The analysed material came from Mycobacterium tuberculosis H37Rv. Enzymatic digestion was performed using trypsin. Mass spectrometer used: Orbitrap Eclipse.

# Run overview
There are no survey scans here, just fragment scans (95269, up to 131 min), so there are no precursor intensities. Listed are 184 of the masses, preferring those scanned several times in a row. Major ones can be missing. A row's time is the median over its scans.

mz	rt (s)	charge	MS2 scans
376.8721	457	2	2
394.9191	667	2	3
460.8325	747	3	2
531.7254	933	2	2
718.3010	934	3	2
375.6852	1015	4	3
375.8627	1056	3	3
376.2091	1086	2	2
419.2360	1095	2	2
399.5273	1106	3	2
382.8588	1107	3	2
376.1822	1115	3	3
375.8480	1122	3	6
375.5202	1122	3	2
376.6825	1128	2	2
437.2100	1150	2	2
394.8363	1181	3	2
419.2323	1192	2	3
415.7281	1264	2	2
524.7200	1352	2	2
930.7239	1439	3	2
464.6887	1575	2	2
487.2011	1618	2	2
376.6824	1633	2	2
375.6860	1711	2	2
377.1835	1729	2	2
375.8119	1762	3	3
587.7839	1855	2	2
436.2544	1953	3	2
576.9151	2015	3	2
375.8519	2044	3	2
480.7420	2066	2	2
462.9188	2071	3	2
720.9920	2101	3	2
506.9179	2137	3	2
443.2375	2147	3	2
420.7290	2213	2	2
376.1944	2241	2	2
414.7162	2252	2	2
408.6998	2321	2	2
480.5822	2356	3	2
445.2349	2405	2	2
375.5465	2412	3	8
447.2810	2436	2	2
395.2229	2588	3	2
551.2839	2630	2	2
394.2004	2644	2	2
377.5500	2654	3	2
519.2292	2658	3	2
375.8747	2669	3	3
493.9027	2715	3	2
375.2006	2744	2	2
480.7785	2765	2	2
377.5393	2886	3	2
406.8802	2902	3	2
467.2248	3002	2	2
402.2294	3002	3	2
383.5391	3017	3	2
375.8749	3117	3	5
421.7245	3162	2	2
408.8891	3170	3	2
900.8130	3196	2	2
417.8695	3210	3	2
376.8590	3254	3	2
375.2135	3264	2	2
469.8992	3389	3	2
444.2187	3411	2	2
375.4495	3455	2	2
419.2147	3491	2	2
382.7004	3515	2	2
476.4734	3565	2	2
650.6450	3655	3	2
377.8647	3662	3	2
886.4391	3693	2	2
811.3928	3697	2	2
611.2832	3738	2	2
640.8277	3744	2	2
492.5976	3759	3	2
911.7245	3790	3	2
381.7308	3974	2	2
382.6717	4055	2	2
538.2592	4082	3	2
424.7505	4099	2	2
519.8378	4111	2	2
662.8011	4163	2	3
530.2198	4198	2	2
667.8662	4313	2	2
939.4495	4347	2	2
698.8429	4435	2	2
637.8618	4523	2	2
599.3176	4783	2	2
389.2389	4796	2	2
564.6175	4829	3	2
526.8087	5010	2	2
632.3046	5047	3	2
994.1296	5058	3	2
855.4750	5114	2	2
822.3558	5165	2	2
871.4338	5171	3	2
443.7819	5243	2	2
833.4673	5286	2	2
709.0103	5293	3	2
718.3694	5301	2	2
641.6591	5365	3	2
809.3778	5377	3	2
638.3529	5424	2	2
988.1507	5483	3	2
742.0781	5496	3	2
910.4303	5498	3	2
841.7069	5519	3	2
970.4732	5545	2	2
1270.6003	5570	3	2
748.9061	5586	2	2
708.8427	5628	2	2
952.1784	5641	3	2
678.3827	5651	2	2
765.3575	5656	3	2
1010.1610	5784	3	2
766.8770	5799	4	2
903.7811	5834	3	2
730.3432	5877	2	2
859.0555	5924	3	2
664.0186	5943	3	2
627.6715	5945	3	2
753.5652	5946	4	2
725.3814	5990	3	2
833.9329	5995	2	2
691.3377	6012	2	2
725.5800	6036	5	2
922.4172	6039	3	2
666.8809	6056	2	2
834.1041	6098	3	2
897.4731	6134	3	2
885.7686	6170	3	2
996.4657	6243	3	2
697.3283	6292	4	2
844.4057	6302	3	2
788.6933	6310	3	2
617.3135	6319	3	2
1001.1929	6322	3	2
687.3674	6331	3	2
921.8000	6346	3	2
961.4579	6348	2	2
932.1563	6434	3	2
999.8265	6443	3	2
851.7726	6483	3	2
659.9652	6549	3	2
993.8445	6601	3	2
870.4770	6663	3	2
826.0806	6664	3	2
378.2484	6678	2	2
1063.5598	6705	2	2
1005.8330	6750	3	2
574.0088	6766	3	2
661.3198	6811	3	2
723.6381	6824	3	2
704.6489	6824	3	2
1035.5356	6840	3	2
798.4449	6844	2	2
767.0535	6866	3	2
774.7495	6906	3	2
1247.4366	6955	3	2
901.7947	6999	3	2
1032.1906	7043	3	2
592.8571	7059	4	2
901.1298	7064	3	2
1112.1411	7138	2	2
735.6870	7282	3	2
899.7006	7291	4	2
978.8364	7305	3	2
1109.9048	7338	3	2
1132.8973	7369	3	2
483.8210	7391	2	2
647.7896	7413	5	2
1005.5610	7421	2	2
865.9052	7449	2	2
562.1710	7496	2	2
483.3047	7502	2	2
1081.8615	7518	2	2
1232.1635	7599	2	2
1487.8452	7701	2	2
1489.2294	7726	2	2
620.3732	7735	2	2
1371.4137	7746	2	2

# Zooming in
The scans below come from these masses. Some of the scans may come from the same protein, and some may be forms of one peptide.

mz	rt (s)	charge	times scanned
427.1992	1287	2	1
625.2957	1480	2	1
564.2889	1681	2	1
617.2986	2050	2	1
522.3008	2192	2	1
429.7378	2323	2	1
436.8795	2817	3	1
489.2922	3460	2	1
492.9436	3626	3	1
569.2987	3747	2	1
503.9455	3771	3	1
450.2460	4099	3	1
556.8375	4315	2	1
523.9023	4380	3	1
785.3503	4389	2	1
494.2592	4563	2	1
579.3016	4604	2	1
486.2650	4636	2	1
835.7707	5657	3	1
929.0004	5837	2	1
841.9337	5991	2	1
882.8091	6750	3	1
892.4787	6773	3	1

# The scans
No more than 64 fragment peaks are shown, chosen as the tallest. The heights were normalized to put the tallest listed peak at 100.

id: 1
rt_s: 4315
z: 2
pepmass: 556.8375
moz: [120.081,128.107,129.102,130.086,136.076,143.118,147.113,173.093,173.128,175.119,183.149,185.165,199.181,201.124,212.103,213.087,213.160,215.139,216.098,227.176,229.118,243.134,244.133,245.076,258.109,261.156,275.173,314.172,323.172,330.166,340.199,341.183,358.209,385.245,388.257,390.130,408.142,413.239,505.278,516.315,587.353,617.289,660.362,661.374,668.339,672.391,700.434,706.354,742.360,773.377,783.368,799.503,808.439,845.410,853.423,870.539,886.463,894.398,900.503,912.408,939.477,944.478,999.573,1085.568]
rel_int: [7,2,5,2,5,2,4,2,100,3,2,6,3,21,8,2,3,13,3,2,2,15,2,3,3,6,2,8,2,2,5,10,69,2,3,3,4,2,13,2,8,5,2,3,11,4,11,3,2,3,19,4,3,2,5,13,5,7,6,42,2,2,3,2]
Assigned peaks: y_1 +K = 147.11; y_2 +Q = 275.17; y_3 +L = 388.26; y_4 +Q = 516.32; y_5 +A = 587.35; y_6 +I = 700.43; y_7 +V = 799.50; y_8 +A = 870.54; y_9 +E = 999.57; b_2 +LE = 243.13; b_3 +A = 314.17; b_4 +V = 413.24; y_1-H2O = 129.10; y_1-NH3 = 130.09; a_2 = 215.14; a_4 = 385.25
Peptide: LEAVIAQLQK 0.99
Source protein: Uncharacterized PPE family protein PPE33 (PPE33, P9WI03)

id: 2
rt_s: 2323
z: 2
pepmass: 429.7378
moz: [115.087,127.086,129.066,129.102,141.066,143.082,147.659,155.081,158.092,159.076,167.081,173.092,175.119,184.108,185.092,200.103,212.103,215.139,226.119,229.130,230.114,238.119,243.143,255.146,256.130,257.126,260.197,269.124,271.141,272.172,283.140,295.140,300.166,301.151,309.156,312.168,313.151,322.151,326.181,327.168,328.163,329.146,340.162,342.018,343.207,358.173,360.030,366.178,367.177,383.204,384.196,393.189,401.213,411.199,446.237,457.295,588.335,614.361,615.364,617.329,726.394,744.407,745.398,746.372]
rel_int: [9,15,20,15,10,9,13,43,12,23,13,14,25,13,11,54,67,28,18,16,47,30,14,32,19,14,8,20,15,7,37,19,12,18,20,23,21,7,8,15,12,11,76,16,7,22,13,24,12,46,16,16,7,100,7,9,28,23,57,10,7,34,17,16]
Assigned peaks: y_1 +R = 175.12; y_4 +GVD = 446.24; y_7 +AEV = 745.40; y_1-NH3 = 158.09
Peptide: LAEVGVDR 0.35
Source protein: tRNA dimethylallyltransferase (miaA, A0A655IPS6), if the peptide is right

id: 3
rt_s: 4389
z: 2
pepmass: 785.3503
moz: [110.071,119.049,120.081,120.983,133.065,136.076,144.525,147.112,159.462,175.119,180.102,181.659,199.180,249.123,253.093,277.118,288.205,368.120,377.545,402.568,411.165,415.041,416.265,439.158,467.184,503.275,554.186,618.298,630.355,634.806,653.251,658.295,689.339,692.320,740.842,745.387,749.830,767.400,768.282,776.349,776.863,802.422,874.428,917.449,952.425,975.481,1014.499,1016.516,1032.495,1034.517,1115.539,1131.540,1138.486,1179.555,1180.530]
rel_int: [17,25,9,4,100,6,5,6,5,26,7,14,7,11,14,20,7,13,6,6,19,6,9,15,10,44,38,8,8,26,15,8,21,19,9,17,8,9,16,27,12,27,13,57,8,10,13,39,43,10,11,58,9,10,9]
Assigned peaks: y_1 +R = 175.12; y_4 +AWA = 503.28; y_5 +D = 618.30; y_6 +A = 689.34; y_7 +L = 802.42; y_8 +D = 917.45; y_9 +V = 1016.52; y_10 +D = 1131.54; y_11 2+ +H = 634.81; y_12 2+ +D = 692.32; y_13 2+ +D = 749.83; b_4 = 439.16; b_5 +D = 554.19; b_6 +V = 653.25; b_7 +D = 768.28; a_4 = 411.17; prec-H2O 2+ = 776.35; internal-DH = 253.09; internal-DDH = 368.12; immonium H = 110.07
Peptide: ADDHDVDLADAWAR 0.99
Source protein: Probable antitoxin MazE2 (mazE2, O06779)

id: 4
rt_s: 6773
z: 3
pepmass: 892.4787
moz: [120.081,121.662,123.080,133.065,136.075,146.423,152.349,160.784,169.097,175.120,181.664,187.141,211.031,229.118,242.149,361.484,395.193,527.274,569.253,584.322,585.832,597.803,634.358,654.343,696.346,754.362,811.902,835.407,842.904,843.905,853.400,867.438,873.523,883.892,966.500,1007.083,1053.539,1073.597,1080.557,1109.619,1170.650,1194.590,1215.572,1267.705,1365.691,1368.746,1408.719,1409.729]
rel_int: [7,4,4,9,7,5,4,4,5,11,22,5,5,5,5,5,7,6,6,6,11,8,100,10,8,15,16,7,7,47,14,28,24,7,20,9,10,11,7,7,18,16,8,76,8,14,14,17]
Assigned peaks: y_1 +R = 175.12; y_7 = 873.52; y_9 +AE = 1073.60; y_10 +P = 1170.65; y_10 2+ = 585.83; y_11 +P = 1267.71; y_11 2+ = 634.36; y_12 +T = 1368.75; b_6 = 754.36; b_7 +I = 867.44; b_8 +V = 966.50; b_9 +N = 1080.56; b_10 +N = 1194.59; b_10 2+ = 597.80; b_11 2+ +L = 654.34; b_12 +T = 1408.72; b_12-NH3 2+ = 696.35; internal-PA = 169.10; internal-VE = 229.12; internal-PPAE = 395.19; immonium F = 120.08; immonium Y = 136.08; b_12 isotope = 1409.73
Peptide: TRDYAFIVNNLTPPAEPFLVELR 0.99
Source protein: Uncharacterized protein Rv0036c (Rv0036c, P9WM91)

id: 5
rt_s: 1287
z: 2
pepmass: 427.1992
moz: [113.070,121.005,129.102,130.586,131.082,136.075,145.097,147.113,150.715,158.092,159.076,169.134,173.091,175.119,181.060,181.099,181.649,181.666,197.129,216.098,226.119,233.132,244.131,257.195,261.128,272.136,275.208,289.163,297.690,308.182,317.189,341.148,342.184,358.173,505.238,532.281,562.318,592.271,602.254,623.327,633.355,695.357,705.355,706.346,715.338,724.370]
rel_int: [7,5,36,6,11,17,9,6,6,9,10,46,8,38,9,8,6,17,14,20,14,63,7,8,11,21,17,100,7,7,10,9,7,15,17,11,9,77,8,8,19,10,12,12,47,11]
Assigned peaks: y_1 +R = 175.12; y_2 +N = 289.16; y_4 +TD = 505.24; y_5 +S = 592.27; y_6 +L = 705.36; b_2 +M[Oxidation]L = 261.13; y_1-NH3 = 158.09; y_2-NH3 = 272.14; b_2-CH4SO = 197.13; a_2 = 233.13
Peptide: M[Oxidation]LSTDNR picked at isotope +1 0.90
Source protein: Possible dioxygenase (Rv3161c, O53311)

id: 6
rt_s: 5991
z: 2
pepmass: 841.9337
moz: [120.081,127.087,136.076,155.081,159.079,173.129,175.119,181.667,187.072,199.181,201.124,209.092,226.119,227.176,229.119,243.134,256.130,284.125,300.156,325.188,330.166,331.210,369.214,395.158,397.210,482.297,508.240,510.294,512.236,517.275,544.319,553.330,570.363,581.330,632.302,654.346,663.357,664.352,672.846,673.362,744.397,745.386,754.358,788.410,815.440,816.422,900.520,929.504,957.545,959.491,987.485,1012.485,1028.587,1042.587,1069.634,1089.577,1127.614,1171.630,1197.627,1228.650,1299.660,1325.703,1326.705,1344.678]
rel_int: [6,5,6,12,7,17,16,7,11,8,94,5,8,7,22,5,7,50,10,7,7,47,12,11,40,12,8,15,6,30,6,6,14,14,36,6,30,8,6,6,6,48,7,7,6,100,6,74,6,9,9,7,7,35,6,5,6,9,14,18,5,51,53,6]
Assigned peaks: y_1 +R = 175.12; y_3 +GV = 331.21; y_5 +AD = 517.28; y_6 +D = 632.30; y_7 +I = 745.39; y_8 +A = 816.42; y_9 +L = 929.50; y_10 +L = 1042.59; y_11 +E = 1171.63; y_12 +G = 1228.65; y_13 +P = 1325.70; y_13 2+ = 663.36; b_2 +DI = 229.12; b_5 +EPG = 512.24; b_7 +EL = 754.36; y_13-H2O 2+ = 654.35; a_2 = 201.12; a_3 = 330.17; internal-PG-CO = 127.09; internal-PG = 155.08; internal-GE = 187.07; internal-LL-CO = 199.18; internal-LL = 227.18; internal-IE = 243.13; internal-EPG = 284.13; internal-GEL = 300.16; internal-IEPG = 397.21; internal-PGELL = 510.29; internal-PGELLA = 581.33; y_13 isotope = 1326.71
Peptide: DIEPGELLAIDADGVR 0.99
Source protein: Amidophosphoribosyltransferase (purF, P9WHQ7)

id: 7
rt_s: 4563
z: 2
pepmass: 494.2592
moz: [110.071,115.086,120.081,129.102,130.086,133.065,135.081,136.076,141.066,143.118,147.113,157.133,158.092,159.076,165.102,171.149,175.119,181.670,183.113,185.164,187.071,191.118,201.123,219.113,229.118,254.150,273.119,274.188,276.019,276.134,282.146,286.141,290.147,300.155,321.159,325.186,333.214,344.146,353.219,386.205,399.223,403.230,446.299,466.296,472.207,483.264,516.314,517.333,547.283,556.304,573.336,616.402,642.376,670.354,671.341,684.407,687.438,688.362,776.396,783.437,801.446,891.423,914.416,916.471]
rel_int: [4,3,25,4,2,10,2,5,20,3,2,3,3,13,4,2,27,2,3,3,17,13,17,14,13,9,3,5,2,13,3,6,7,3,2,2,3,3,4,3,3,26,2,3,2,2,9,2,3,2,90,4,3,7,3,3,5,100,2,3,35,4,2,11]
Assigned peaks: y_1 +R = 175.12; y_2 +D = 290.15; y_3 +L = 403.23; y_4 +L = 516.31; y_5 +G = 573.34; y_6 +D = 688.36; y_7 +L = 801.45; y_8 +D = 916.47; b_2 +AD = 187.07; b_3 +L = 300.16; b_5 +DG = 472.21; y_1-NH3 = 158.09; y_2-NH3 = 273.12; y_3-NH3 = 386.21; y_5-NH3 = 556.30; y_6-H2O = 670.35; y_6-NH3 = 671.34; y_7-H2O = 783.44; b_3-H2O = 282.15; a_2 = 159.08; internal-DL-CO = 201.12; internal-DL = 229.12; internal-LDG = 286.14; internal-DLD = 344.15; internal-LDGL = 399.22
Peptide: ADLDGLLDR 0.99
Source protein: Uncharacterized PPE family protein PPE33 (PPE33, P9WI03)
Likely co-fragmented peptide: EGLAAVISVK, 2+, precursor 493.80. Ions: y_1 = 147.11; y_3 = 333.21; y_4 = 446.30; y_6 = 616.40; y_7 = 687.44

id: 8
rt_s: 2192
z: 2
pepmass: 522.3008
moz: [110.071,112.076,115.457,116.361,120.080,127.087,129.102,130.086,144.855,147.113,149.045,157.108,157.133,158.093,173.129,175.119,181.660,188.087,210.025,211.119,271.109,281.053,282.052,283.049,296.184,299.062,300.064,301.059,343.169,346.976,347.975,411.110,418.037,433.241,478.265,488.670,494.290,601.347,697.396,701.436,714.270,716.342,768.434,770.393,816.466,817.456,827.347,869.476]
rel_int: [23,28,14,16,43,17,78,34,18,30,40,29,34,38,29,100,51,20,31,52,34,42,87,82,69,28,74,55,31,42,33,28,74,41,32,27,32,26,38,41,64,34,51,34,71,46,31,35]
Assigned peaks: y_1 +R = 175.12; y_7 = 701.44; y_8 +D = 816.47; b_3 +ARD = 343.17; b_7 = 697.40; b_8 +A = 768.43; b_9 +T = 869.48; y_1-H2O = 157.11; y_1-NH3 = 158.09; y_9-NH3 2+ = 478.27; b_2-NH3 = 211.12
Peptide: ARDAGLIATR 0.98
Source protein: Amidophosphoribosyltransferase (purF, P9WHQ7)

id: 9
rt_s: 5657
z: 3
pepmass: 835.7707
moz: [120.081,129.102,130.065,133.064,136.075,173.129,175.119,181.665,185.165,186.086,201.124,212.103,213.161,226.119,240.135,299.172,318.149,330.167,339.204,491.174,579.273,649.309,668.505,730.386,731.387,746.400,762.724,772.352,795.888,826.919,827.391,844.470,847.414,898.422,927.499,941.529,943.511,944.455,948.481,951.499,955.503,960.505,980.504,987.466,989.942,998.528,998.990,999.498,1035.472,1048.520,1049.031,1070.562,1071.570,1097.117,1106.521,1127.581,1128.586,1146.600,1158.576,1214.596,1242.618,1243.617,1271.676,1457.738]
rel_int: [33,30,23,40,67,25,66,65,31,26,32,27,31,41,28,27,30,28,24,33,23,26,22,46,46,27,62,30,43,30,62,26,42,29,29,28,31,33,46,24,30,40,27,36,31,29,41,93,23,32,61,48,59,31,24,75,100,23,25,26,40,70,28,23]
Assigned peaks: none
Peptide: not identified

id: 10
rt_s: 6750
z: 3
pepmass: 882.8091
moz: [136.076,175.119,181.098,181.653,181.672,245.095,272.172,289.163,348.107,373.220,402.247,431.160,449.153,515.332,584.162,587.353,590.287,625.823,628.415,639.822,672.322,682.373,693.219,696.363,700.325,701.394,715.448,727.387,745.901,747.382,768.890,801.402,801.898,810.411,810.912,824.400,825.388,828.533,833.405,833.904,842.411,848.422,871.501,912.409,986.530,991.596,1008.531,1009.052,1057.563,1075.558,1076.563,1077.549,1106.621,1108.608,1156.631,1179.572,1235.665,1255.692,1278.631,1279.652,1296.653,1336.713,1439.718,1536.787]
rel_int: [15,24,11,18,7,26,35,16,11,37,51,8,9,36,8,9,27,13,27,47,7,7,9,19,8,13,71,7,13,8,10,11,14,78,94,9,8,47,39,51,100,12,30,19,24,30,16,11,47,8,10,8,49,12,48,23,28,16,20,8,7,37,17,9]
Assigned peaks: y_1 +R = 175.12; y_2 +P = 272.17; y_3 +T = 373.22; y_5 +TL = 587.35; y_6 +N = 701.39; y_8 +GL = 871.50; y_9 +D = 986.53; y_10 +A = 1057.56; y_11 +V = 1156.63; y_12 +V = 1255.69; b_6 = 700.33; b_8 +PD = 912.41; b_11 +PIG = 1179.57; b_11 2+ = 590.29; b_12 +V = 1278.63; b_12 2+ = 639.82; b_13 2+ +L = 696.36; b_14 2+ +V = 745.90
Peptide: ADIDREPDPIGVLVVADGLNTLTPR 0.99
Source protein: tRNA dimethylallyltransferase (miaA, A0A655IPS6)

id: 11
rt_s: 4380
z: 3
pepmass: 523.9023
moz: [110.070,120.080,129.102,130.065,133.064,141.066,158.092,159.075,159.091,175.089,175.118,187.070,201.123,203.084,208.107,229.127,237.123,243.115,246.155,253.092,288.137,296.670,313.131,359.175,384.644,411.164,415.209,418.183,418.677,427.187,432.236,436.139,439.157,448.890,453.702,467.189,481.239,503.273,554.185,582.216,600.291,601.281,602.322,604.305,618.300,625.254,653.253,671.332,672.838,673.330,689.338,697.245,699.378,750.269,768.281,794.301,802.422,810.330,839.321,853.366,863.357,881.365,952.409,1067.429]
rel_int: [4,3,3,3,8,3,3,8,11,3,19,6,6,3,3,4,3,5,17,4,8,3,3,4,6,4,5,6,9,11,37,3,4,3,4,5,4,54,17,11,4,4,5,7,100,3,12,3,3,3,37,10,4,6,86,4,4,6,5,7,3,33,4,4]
Same neutral mass as scan 3, at another charge and at about the same time. Shared peaks include scan 3's b_5, b_6, b_7, y_1, y_4, y_5, y_6 and y_7.
Assigned peaks: y_1 +R = 175.12; y_2 +A = 246.16; y_3 +W = 432.24; y_4 +A = 503.27; y_5 +D = 618.30; y_6 +A = 689.34; y_7 +L = 802.42; b_2 +AD = 187.07; b_4 +DH = 439.16; b_5 +D = 554.19; b_6 +V = 653.25; b_7 +D = 768.28; b_7 2+ = 384.64; b_8 +L = 881.37; b_9 +A = 952.41; b_10 +D = 1067.43; y_1-NH3 = 158.09; y_2-NH3 = 229.13; y_3-NH3 = 415.21; y_3-NH3 2+ = 208.11; y_5-H2O = 600.29; y_6-H2O = 671.33; b_7-H2O = 750.27; b_8-H2O = 863.36; a_2 = 159.08; a_4 = 411.16; a_6 = 625.25; a_8 = 853.37; internal-DH = 253.09; internal-DHDV = 467.19; immonium H = 110.07; immonium W = 159.09
Peptide: ADDHDVDLADAWAR 0.99
Source protein: Probable antitoxin MazE2 (mazE2, O06779)

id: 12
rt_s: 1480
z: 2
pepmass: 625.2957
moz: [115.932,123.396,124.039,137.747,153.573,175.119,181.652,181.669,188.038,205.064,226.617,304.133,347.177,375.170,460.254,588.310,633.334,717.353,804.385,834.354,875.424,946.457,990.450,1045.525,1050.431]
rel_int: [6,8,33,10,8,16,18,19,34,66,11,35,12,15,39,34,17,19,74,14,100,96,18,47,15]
Assigned peaks: y_1 +R = 175.12; y_4 +PTS = 460.25; y_5 +Q = 588.31; y_6 +E = 717.35; y_7 +S = 804.39; y_8 +A = 875.42; y_9 +A = 946.46; y_10 +V = 1045.53; b_2 +GM[Oxidation] = 205.06; b_3 +V = 304.13; b_4 +A = 375.17; a_4 = 347.18
Peptide: GM[Oxidation]VAASEQPTSR 0.99
Source protein: Amidophosphoribosyltransferase (purF, P9WHQ7)

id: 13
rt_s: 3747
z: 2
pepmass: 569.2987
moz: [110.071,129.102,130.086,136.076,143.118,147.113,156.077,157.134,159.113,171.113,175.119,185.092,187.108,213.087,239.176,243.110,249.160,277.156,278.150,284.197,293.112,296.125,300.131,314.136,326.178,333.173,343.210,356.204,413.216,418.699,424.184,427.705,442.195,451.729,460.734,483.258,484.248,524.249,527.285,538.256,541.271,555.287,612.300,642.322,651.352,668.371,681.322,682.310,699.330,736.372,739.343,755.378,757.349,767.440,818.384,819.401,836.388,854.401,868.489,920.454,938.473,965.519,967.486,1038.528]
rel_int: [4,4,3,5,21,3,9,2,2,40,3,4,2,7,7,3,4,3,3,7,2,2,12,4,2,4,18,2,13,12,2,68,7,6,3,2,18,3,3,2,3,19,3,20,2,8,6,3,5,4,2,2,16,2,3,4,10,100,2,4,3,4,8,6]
Assigned peaks: y_1 +H = 156.08; y_2 +S = 243.11; y_3 +G = 300.13; y_4 +L = 413.22; y_5 +Q = 541.27; y_6 +T = 642.32; y_7 +D = 757.35; y_8 +P = 854.40; y_8 2+ = 427.71; y_9 +L = 967.49; y_9 2+ = 484.25; y_10 +A = 1038.53; b_2 +VA = 171.11; b_3 +L = 284.20; y_5-NH3 = 524.25; y_7-H2O = 739.34; y_8-H2O = 836.39; y_8-H2O 2+ = 418.70; a_2 = 143.12; internal-PD-CO = 185.09; internal-PD = 213.09; internal-PDT-H2O = 296.13; internal-PDT = 314.14; internal-PDTQ = 442.20; internal-PDTQLG = 612.30; immonium H = 110.07
Peptide: VALPDTQLGSH 0.99
Source protein: Uncharacterized PPE family protein PPE33 (PPE33, P9WI03)

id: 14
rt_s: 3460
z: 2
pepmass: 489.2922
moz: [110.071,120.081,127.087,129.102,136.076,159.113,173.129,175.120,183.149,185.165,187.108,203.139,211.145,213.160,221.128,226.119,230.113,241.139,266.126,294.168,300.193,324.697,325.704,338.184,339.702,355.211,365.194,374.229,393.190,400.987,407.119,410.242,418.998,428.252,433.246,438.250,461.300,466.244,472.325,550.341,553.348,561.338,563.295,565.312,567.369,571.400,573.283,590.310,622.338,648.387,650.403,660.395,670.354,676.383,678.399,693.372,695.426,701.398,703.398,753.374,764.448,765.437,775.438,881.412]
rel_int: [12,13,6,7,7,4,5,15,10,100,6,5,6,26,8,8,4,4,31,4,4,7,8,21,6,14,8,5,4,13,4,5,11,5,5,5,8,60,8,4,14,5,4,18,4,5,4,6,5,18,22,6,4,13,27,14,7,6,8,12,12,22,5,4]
Assigned peaks: y_2 +IA = 203.14; y_3 +P = 300.19; y_4 +Q = 428.25; y_5 +H = 565.31; y_7 +TV = 765.44; b_2 +LV = 213.16; b_5 +TVH = 550.34; b_6 +Q = 678.40; b_6 2+ = 339.70; b_7 +P = 775.44; y_4-H2O = 410.24; b_6-H2O = 660.40; a_2 = 185.17; a_6 = 650.40; internal-TVH = 338.18; internal-VHQ = 365.19; internal-TVHQ = 466.24; immonium H = 110.07
Peptide: LVTVHQPIA 0.99
Source protein: Urease subunit gamma (ureA, P9WFE7)

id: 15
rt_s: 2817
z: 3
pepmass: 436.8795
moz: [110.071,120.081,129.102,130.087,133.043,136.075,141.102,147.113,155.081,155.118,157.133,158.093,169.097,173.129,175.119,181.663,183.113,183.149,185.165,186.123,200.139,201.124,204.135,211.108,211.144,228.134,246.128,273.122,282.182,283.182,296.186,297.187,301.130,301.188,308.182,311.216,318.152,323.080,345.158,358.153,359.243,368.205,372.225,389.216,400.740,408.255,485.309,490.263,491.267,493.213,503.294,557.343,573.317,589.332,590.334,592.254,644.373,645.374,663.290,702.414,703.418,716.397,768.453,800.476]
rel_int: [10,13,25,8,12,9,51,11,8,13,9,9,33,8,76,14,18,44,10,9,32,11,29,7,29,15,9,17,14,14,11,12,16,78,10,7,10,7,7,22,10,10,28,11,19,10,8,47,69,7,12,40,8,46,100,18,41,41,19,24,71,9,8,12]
Assigned peaks: y_1 +K = 147.11; y_2 +G = 204.14; y_3 +P = 301.19; y_4 +A = 372.23; y_5 +L = 485.31; b_2 +YH = 301.13; b_3 +G = 358.15; b_5 +YA = 592.25; b_6 +A = 663.29; y_1-H2O = 129.10; y_1-NH3 = 130.09; y_2-H2O = 186.12; immonium H = 110.07; immonium C(cam) = 133.04; immonium Y = 136.08
Peptide: YHGYAAC[Carbamidomethyl]LAPGK picked at isotope +1 0.99
Source protein: Uncharacterized protein (Rv3142c, P95184)

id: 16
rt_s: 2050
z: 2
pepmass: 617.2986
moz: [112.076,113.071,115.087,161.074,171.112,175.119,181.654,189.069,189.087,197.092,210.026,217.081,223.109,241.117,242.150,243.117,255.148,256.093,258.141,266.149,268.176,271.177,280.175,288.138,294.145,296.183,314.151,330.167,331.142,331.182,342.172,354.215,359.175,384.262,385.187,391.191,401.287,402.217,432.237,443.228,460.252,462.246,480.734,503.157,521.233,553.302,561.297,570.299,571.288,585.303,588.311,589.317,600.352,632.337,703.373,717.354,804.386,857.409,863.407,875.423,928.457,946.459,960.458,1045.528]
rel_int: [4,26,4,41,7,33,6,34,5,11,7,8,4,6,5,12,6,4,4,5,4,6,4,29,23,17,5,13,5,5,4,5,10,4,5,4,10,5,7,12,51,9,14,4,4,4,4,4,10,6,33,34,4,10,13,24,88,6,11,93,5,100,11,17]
Against scan 12, the neutral mass is about 15.99 Da lighter. The peaks in common include scan 12's y_1, y_4, y_5, y_6, y_7, y_8, y_9 and y_10. Moved by the same mass: scan 12's b_2 to 189.07, b_3 to 288.14, b_4 to 359.18.
Assigned peaks: y_1 +R = 175.12; y_4 +PTS = 460.25; y_5 +Q = 588.31; y_6 +E = 717.35; y_7 +S = 804.39; y_8 +A = 875.42; y_9 +A = 946.46; y_10 +V = 1045.53; b_2 +GM = 189.07; b_3 +V = 288.14; b_4 +A = 359.18; y_4-NH3 = 443.23; y_5-H2O = 570.30; y_5-NH3 = 571.29; y_8-H2O = 857.41; y_9-H2O = 928.46; a_2 = 161.07; a_4 = 331.18; internal-VA = 171.11; internal-TS = 189.09; internal-SE = 217.08; internal-VAA = 242.15
Peptide: GMVAASEQPTSR 0.99
Source protein: Amidophosphoribosyltransferase (purF, P9WHQ7)

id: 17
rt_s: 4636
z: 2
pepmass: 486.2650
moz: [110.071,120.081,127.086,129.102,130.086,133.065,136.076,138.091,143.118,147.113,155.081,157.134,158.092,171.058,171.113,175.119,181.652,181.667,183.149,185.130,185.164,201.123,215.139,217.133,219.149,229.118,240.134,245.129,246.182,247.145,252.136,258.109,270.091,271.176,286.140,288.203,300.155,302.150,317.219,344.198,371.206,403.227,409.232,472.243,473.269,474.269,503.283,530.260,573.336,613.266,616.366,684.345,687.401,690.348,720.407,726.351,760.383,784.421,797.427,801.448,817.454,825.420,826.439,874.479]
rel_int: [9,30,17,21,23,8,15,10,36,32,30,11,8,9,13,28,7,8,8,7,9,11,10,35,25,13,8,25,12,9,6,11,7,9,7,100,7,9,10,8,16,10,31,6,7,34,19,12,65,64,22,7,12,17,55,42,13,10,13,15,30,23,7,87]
Assigned peaks: y_1 +R = 175.12; y_2 +L = 288.20; y_3 +D = 403.23; y_4 +A = 474.27; y_5 +V = 573.34; y_6 +F = 720.41; y_7 +P = 817.45; y_7 2+ = 409.23; y_8 +G = 874.48; b_2 +PG = 155.08; b_3 +P = 252.14; b_7 = 684.35; b_8 +L = 797.43; y_1-NH3 = 158.09; y_2-NH3 = 271.18; a_2 = 127.09; internal-VA-CO = 143.12; internal-VA = 171.11; internal-DL-CO = 201.12; internal-PF-CO = 217.13; internal-FV-CO = 219.15; internal-DL = 229.12; internal-PF = 245.13; internal-FV = 247.15; internal-VAD = 286.14; internal-ADL = 300.16; internal-GPF = 302.15; internal-PFV = 344.20; internal-PFVAD = 530.26; immonium F = 120.08
Peptide: PGPFVADLR 0.90
Source protein: Uncharacterized protein Rv0036c (Rv0036c, P9WM91)

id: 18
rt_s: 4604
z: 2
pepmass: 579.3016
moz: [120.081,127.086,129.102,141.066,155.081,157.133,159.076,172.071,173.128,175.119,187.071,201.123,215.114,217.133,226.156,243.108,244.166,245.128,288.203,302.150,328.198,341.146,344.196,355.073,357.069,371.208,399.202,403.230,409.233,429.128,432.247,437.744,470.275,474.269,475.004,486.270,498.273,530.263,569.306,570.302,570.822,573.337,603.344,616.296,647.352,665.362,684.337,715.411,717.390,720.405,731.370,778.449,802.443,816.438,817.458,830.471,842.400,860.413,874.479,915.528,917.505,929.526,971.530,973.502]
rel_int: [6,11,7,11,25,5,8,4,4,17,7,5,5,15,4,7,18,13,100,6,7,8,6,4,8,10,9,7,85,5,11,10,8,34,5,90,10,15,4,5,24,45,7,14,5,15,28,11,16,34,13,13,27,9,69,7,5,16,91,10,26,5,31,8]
Relative to scan 17, this peptide measures about 186.07 Da heavier. Shared peaks include that scan's y_2, y_3, y_4, y_5, y_6, y_7, y_7 2+ and y_8. Shifted by that mass: that scan's b_2 to 341.15 (b_4 here).
Assigned peaks: y_1 +R = 175.12; y_2 +L = 288.20; y_3 +D = 403.23; y_4 +A = 474.27; y_5 +V = 573.34; y_6 +F = 720.41; y_7 +P = 817.46; y_7 2+ = 409.23; y_8 +G = 874.48; y_8 2+ = 437.74; y_9 +P = 971.53; y_9 2+ = 486.27; b_2 +AD = 187.07; b_4 +PG = 341.15; b_7 +PFV = 684.34; a_2 = 159.08; prec-H2O 2+ = 570.30; internal-PG-CO = 127.09; internal-PG = 155.08; internal-PF-CO = 217.13; internal-PF = 245.13; internal-GPF = 302.15; internal-PFV = 344.20; internal-PGPF = 399.20; internal-PGPFV = 498.27; internal-PFVAD = 530.26; internal-PGPFVA = 569.31; immonium F = 120.08
Peptide: ADPGPFVADLR 0.99
Source protein: Uncharacterized protein Rv0036c (Rv0036c, P9WM91)
Likely co-fragmented peptide: QLSLNESVLR, 2+, precursor 579.83. Ions: y_5 = 603.34; y_6 = 717.39; y_7 = 830.47; y_8 = 917.51

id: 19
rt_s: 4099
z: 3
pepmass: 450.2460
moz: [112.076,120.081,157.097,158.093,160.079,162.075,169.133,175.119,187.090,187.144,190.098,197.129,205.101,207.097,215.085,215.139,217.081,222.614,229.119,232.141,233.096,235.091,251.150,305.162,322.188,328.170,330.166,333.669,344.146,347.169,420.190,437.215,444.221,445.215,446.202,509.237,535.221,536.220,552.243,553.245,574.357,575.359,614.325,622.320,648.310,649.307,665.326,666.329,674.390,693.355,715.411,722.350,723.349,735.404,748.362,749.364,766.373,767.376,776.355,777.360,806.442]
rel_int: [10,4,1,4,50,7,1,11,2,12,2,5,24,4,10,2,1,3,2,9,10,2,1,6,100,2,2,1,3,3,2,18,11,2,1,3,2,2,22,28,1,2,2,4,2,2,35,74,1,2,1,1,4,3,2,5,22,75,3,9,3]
Assigned peaks: y_1 +R = 175.12; y_2 +G = 232.14; y_3 +D = 347.17; y_4 +P = 444.22; y_4 2+ = 222.61; y_6 +AV = 614.33; b_2 +LH = 251.15; b_4 +EE = 509.24; b_5 +L = 622.32; b_6 +L = 735.40; b_7 +A = 806.44; y_1-NH3 = 158.09
Peptide: LHEELLAVPDGR 0.90
Source protein: Uncharacterized protein Rv0036c (Rv0036c, P9WM91)

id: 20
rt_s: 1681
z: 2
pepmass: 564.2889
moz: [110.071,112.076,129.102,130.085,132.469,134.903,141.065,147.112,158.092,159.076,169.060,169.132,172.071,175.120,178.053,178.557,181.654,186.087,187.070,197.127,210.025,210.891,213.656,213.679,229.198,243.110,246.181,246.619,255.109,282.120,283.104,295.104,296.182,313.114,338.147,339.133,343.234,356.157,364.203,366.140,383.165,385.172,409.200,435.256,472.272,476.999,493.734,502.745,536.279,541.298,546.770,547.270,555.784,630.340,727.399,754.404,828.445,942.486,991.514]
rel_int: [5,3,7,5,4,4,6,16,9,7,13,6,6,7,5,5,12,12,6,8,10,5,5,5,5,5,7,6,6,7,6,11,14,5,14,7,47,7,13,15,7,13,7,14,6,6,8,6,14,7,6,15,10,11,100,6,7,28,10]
Assigned peaks: y_1 +K = 147.11; y_2 +V = 246.18; y_3 +P = 343.23; y_4 +E = 472.27; y_6 +SA = 630.34; y_7 +P = 727.40; y_7 2+ = 364.20; y_8 +T = 828.45; y_10 +GG = 942.49; b_2 +AN = 186.09; b_3 +G = 243.11; y_1-H2O = 129.10; y_1-NH3 = 130.09; b_2-NH3 = 169.06; b_4-H2O = 282.12; b_4-NH3 = 283.10; b_5-H2O = 383.17; a_2 = 158.09; internal-GT-H2O = 141.07; internal-GT = 159.08; internal-PV-CO = 169.13; internal-NG = 172.07; internal-PV = 197.13; internal-PSAE = 385.17
Peptide: ANGGTPSAEPVK 0.99
Source protein: Uncharacterized PPE family protein PPE33 (PPE33, P9WI03)

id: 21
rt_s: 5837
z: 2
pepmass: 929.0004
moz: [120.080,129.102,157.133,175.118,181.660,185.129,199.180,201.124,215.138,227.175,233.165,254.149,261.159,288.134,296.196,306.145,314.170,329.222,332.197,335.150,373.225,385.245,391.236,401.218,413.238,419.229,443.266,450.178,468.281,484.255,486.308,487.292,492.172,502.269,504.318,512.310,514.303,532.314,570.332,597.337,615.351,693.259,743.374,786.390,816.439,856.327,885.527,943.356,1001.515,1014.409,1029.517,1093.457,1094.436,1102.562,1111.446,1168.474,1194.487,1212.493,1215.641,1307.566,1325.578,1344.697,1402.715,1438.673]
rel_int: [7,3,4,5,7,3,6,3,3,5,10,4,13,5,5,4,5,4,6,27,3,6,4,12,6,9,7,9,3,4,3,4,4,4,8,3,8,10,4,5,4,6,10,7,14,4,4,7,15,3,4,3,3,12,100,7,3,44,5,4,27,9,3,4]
Assigned peaks: y_1 +R = 175.12; y_8 = 816.44; y_10 +GQ = 1001.52; y_11 +T = 1102.56; y_12 +L = 1215.64; y_13 +E = 1344.70; b_2 +AL = 185.13; b_3 +E = 314.17; b_4 +V = 413.24; b_5 +V = 512.31; y_5-NH3 = 484.26; a_2 = 157.13; a_4 = 385.25; immonium F = 120.08
Peptide: ALEVVELTGQPFAASAPR picked at isotope +1 0.99
Source protein: tRNA dimethylallyltransferase (miaA, A0A655IPS6)

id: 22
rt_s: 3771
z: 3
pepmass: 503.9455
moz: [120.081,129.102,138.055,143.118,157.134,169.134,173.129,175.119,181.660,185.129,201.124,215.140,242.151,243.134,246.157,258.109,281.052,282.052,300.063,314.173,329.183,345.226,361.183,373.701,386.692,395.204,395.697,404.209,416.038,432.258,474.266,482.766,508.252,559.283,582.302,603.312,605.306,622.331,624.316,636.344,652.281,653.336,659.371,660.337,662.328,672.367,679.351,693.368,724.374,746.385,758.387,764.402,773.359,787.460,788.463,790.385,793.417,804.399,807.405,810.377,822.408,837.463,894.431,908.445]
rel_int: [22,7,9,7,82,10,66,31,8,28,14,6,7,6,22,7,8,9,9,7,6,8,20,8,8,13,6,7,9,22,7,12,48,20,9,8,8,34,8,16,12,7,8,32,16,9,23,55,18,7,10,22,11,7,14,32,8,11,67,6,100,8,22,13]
Assigned peaks: y_1 +R = 175.12; y_2 +A = 246.16; y_3 +D = 361.18; y_5 +PT = 559.28; y_6 +L = 672.37; b_6 = 582.30; b_7 +A = 653.34; b_8 +A = 724.37; b_9 +I = 837.46
Peptide: RDPAAAAAILPTDAR picked at isotope +1 0.90
Source protein: tRNA dimethylallyltransferase (miaA, A0A655IPS6)

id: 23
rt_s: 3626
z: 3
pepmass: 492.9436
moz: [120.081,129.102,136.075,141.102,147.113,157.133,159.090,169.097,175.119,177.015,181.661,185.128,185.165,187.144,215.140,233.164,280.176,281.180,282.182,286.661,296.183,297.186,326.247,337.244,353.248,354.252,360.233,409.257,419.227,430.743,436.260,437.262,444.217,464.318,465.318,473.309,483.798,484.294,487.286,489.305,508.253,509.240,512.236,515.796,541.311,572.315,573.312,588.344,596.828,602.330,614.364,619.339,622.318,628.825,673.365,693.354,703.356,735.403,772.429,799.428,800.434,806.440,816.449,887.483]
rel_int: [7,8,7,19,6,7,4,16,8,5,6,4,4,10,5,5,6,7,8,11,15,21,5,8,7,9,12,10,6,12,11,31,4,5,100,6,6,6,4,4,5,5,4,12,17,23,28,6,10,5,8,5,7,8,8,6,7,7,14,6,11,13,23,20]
Against scan 19, the neutral mass is about 128.09 Da heavier. The peaks in common include that scan's b_4, b_5, b_6 and b_7. Moved by the same mass, divided by the ion's charge: that scan's y_2 to 360.23 (y_3 here), y_4 to 572.32 (y_5 here), y_4 2+ to 286.66 (y_5 2+ here).
Assigned peaks: y_1 +K = 147.11; y_3 +GR = 360.23; y_5 +PD = 572.32; y_5 2+ = 286.66; b_4 = 509.24; b_5 +L = 622.32; b_6 +L = 735.40; b_7 +A = 806.44; y_1-H2O = 129.10; y_12-H2O 2+ = 673.37
Peptide: LHEELLAVPDGRK 0.99
Source protein: Uncharacterized protein Rv0036c (Rv0036c, P9WM91)

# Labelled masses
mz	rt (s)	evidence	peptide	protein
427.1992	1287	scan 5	M[Oxidation]LSTDNR picked at isotope +1	Possible dioxygenase (O53311)
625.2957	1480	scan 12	GM[Oxidation]VAASEQPTSR	purF
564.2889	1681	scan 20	ANGGTPSAEPVK	PPE33
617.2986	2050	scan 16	GMVAASEQPTSR	purF
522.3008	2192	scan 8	ARDAGLIATR	purF
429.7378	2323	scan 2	LAEVGVDR (only a guess)	miaA, if the peptide is right
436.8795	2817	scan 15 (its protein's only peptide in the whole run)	YHGYAAC[Carbamidomethyl]LAPGK picked at isotope +1	Uncharacterized protein (P95184) (rests on one peptide)
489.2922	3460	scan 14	LVTVHQPIA	ureA
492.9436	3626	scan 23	LHEELLAVPDGRK	Rv0036c
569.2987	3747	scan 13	VALPDTQLGSH	PPE33
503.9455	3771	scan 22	RDPAAAAAILPTDAR picked at isotope +1	miaA
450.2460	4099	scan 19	LHEELLAVPDGR	Rv0036c
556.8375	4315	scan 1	LEAVIAQLQK	PPE33
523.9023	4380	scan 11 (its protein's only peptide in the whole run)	ADDHDVDLADAWAR	mazE2 (rests on one peptide)
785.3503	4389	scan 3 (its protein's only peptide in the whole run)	ADDHDVDLADAWAR	mazE2 (rests on one peptide)
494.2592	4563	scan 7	ADLDGLLDR	PPE33
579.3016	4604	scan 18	ADPGPFVADLR	Rv0036c
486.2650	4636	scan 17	PGPFVADLR	Rv0036c
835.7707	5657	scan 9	unknown	-
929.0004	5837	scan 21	ALEVVELTGQPFAASAPR picked at isotope +1	miaA
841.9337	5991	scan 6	DIEPGELLAIDADGVR	purF
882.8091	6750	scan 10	ADIDREPDPIGVLVVADGLNTLTPR	miaA
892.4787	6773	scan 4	TRDYAFIVNNLTPPAEPFLVELR	Rv0036c

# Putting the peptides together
- Scans 1, 7, 13 and 20: 4 peptides of Uncharacterized PPE family protein PPE33 (PPE33, P9WI03). These scans cover residues 396-417, 430-438 and 458-468 of its 468 residues.
- Scans 4, 17, 18, 19 and 23: 5 peptides of Uncharacterized protein Rv0036c (Rv0036c, P9WM91). These scans cover residues 2-12, 106-118 and 170-192 of its 257 residues.
- Scans 6, 8, 12 and 16: 3 peptides of Amidophosphoribosyltransferase (purF, P9WHQ7). These scans cover residues 150-159, 249-264 and 465-476 of its 527 residues.
- Scans 10, 21 and 22: 3 peptides of tRNA dimethylallyltransferase (miaA, A0A655IPS6). These scans cover residues 132-156, 379-393 and 398-415 of its 547 residues. Scan 2 may belong here too.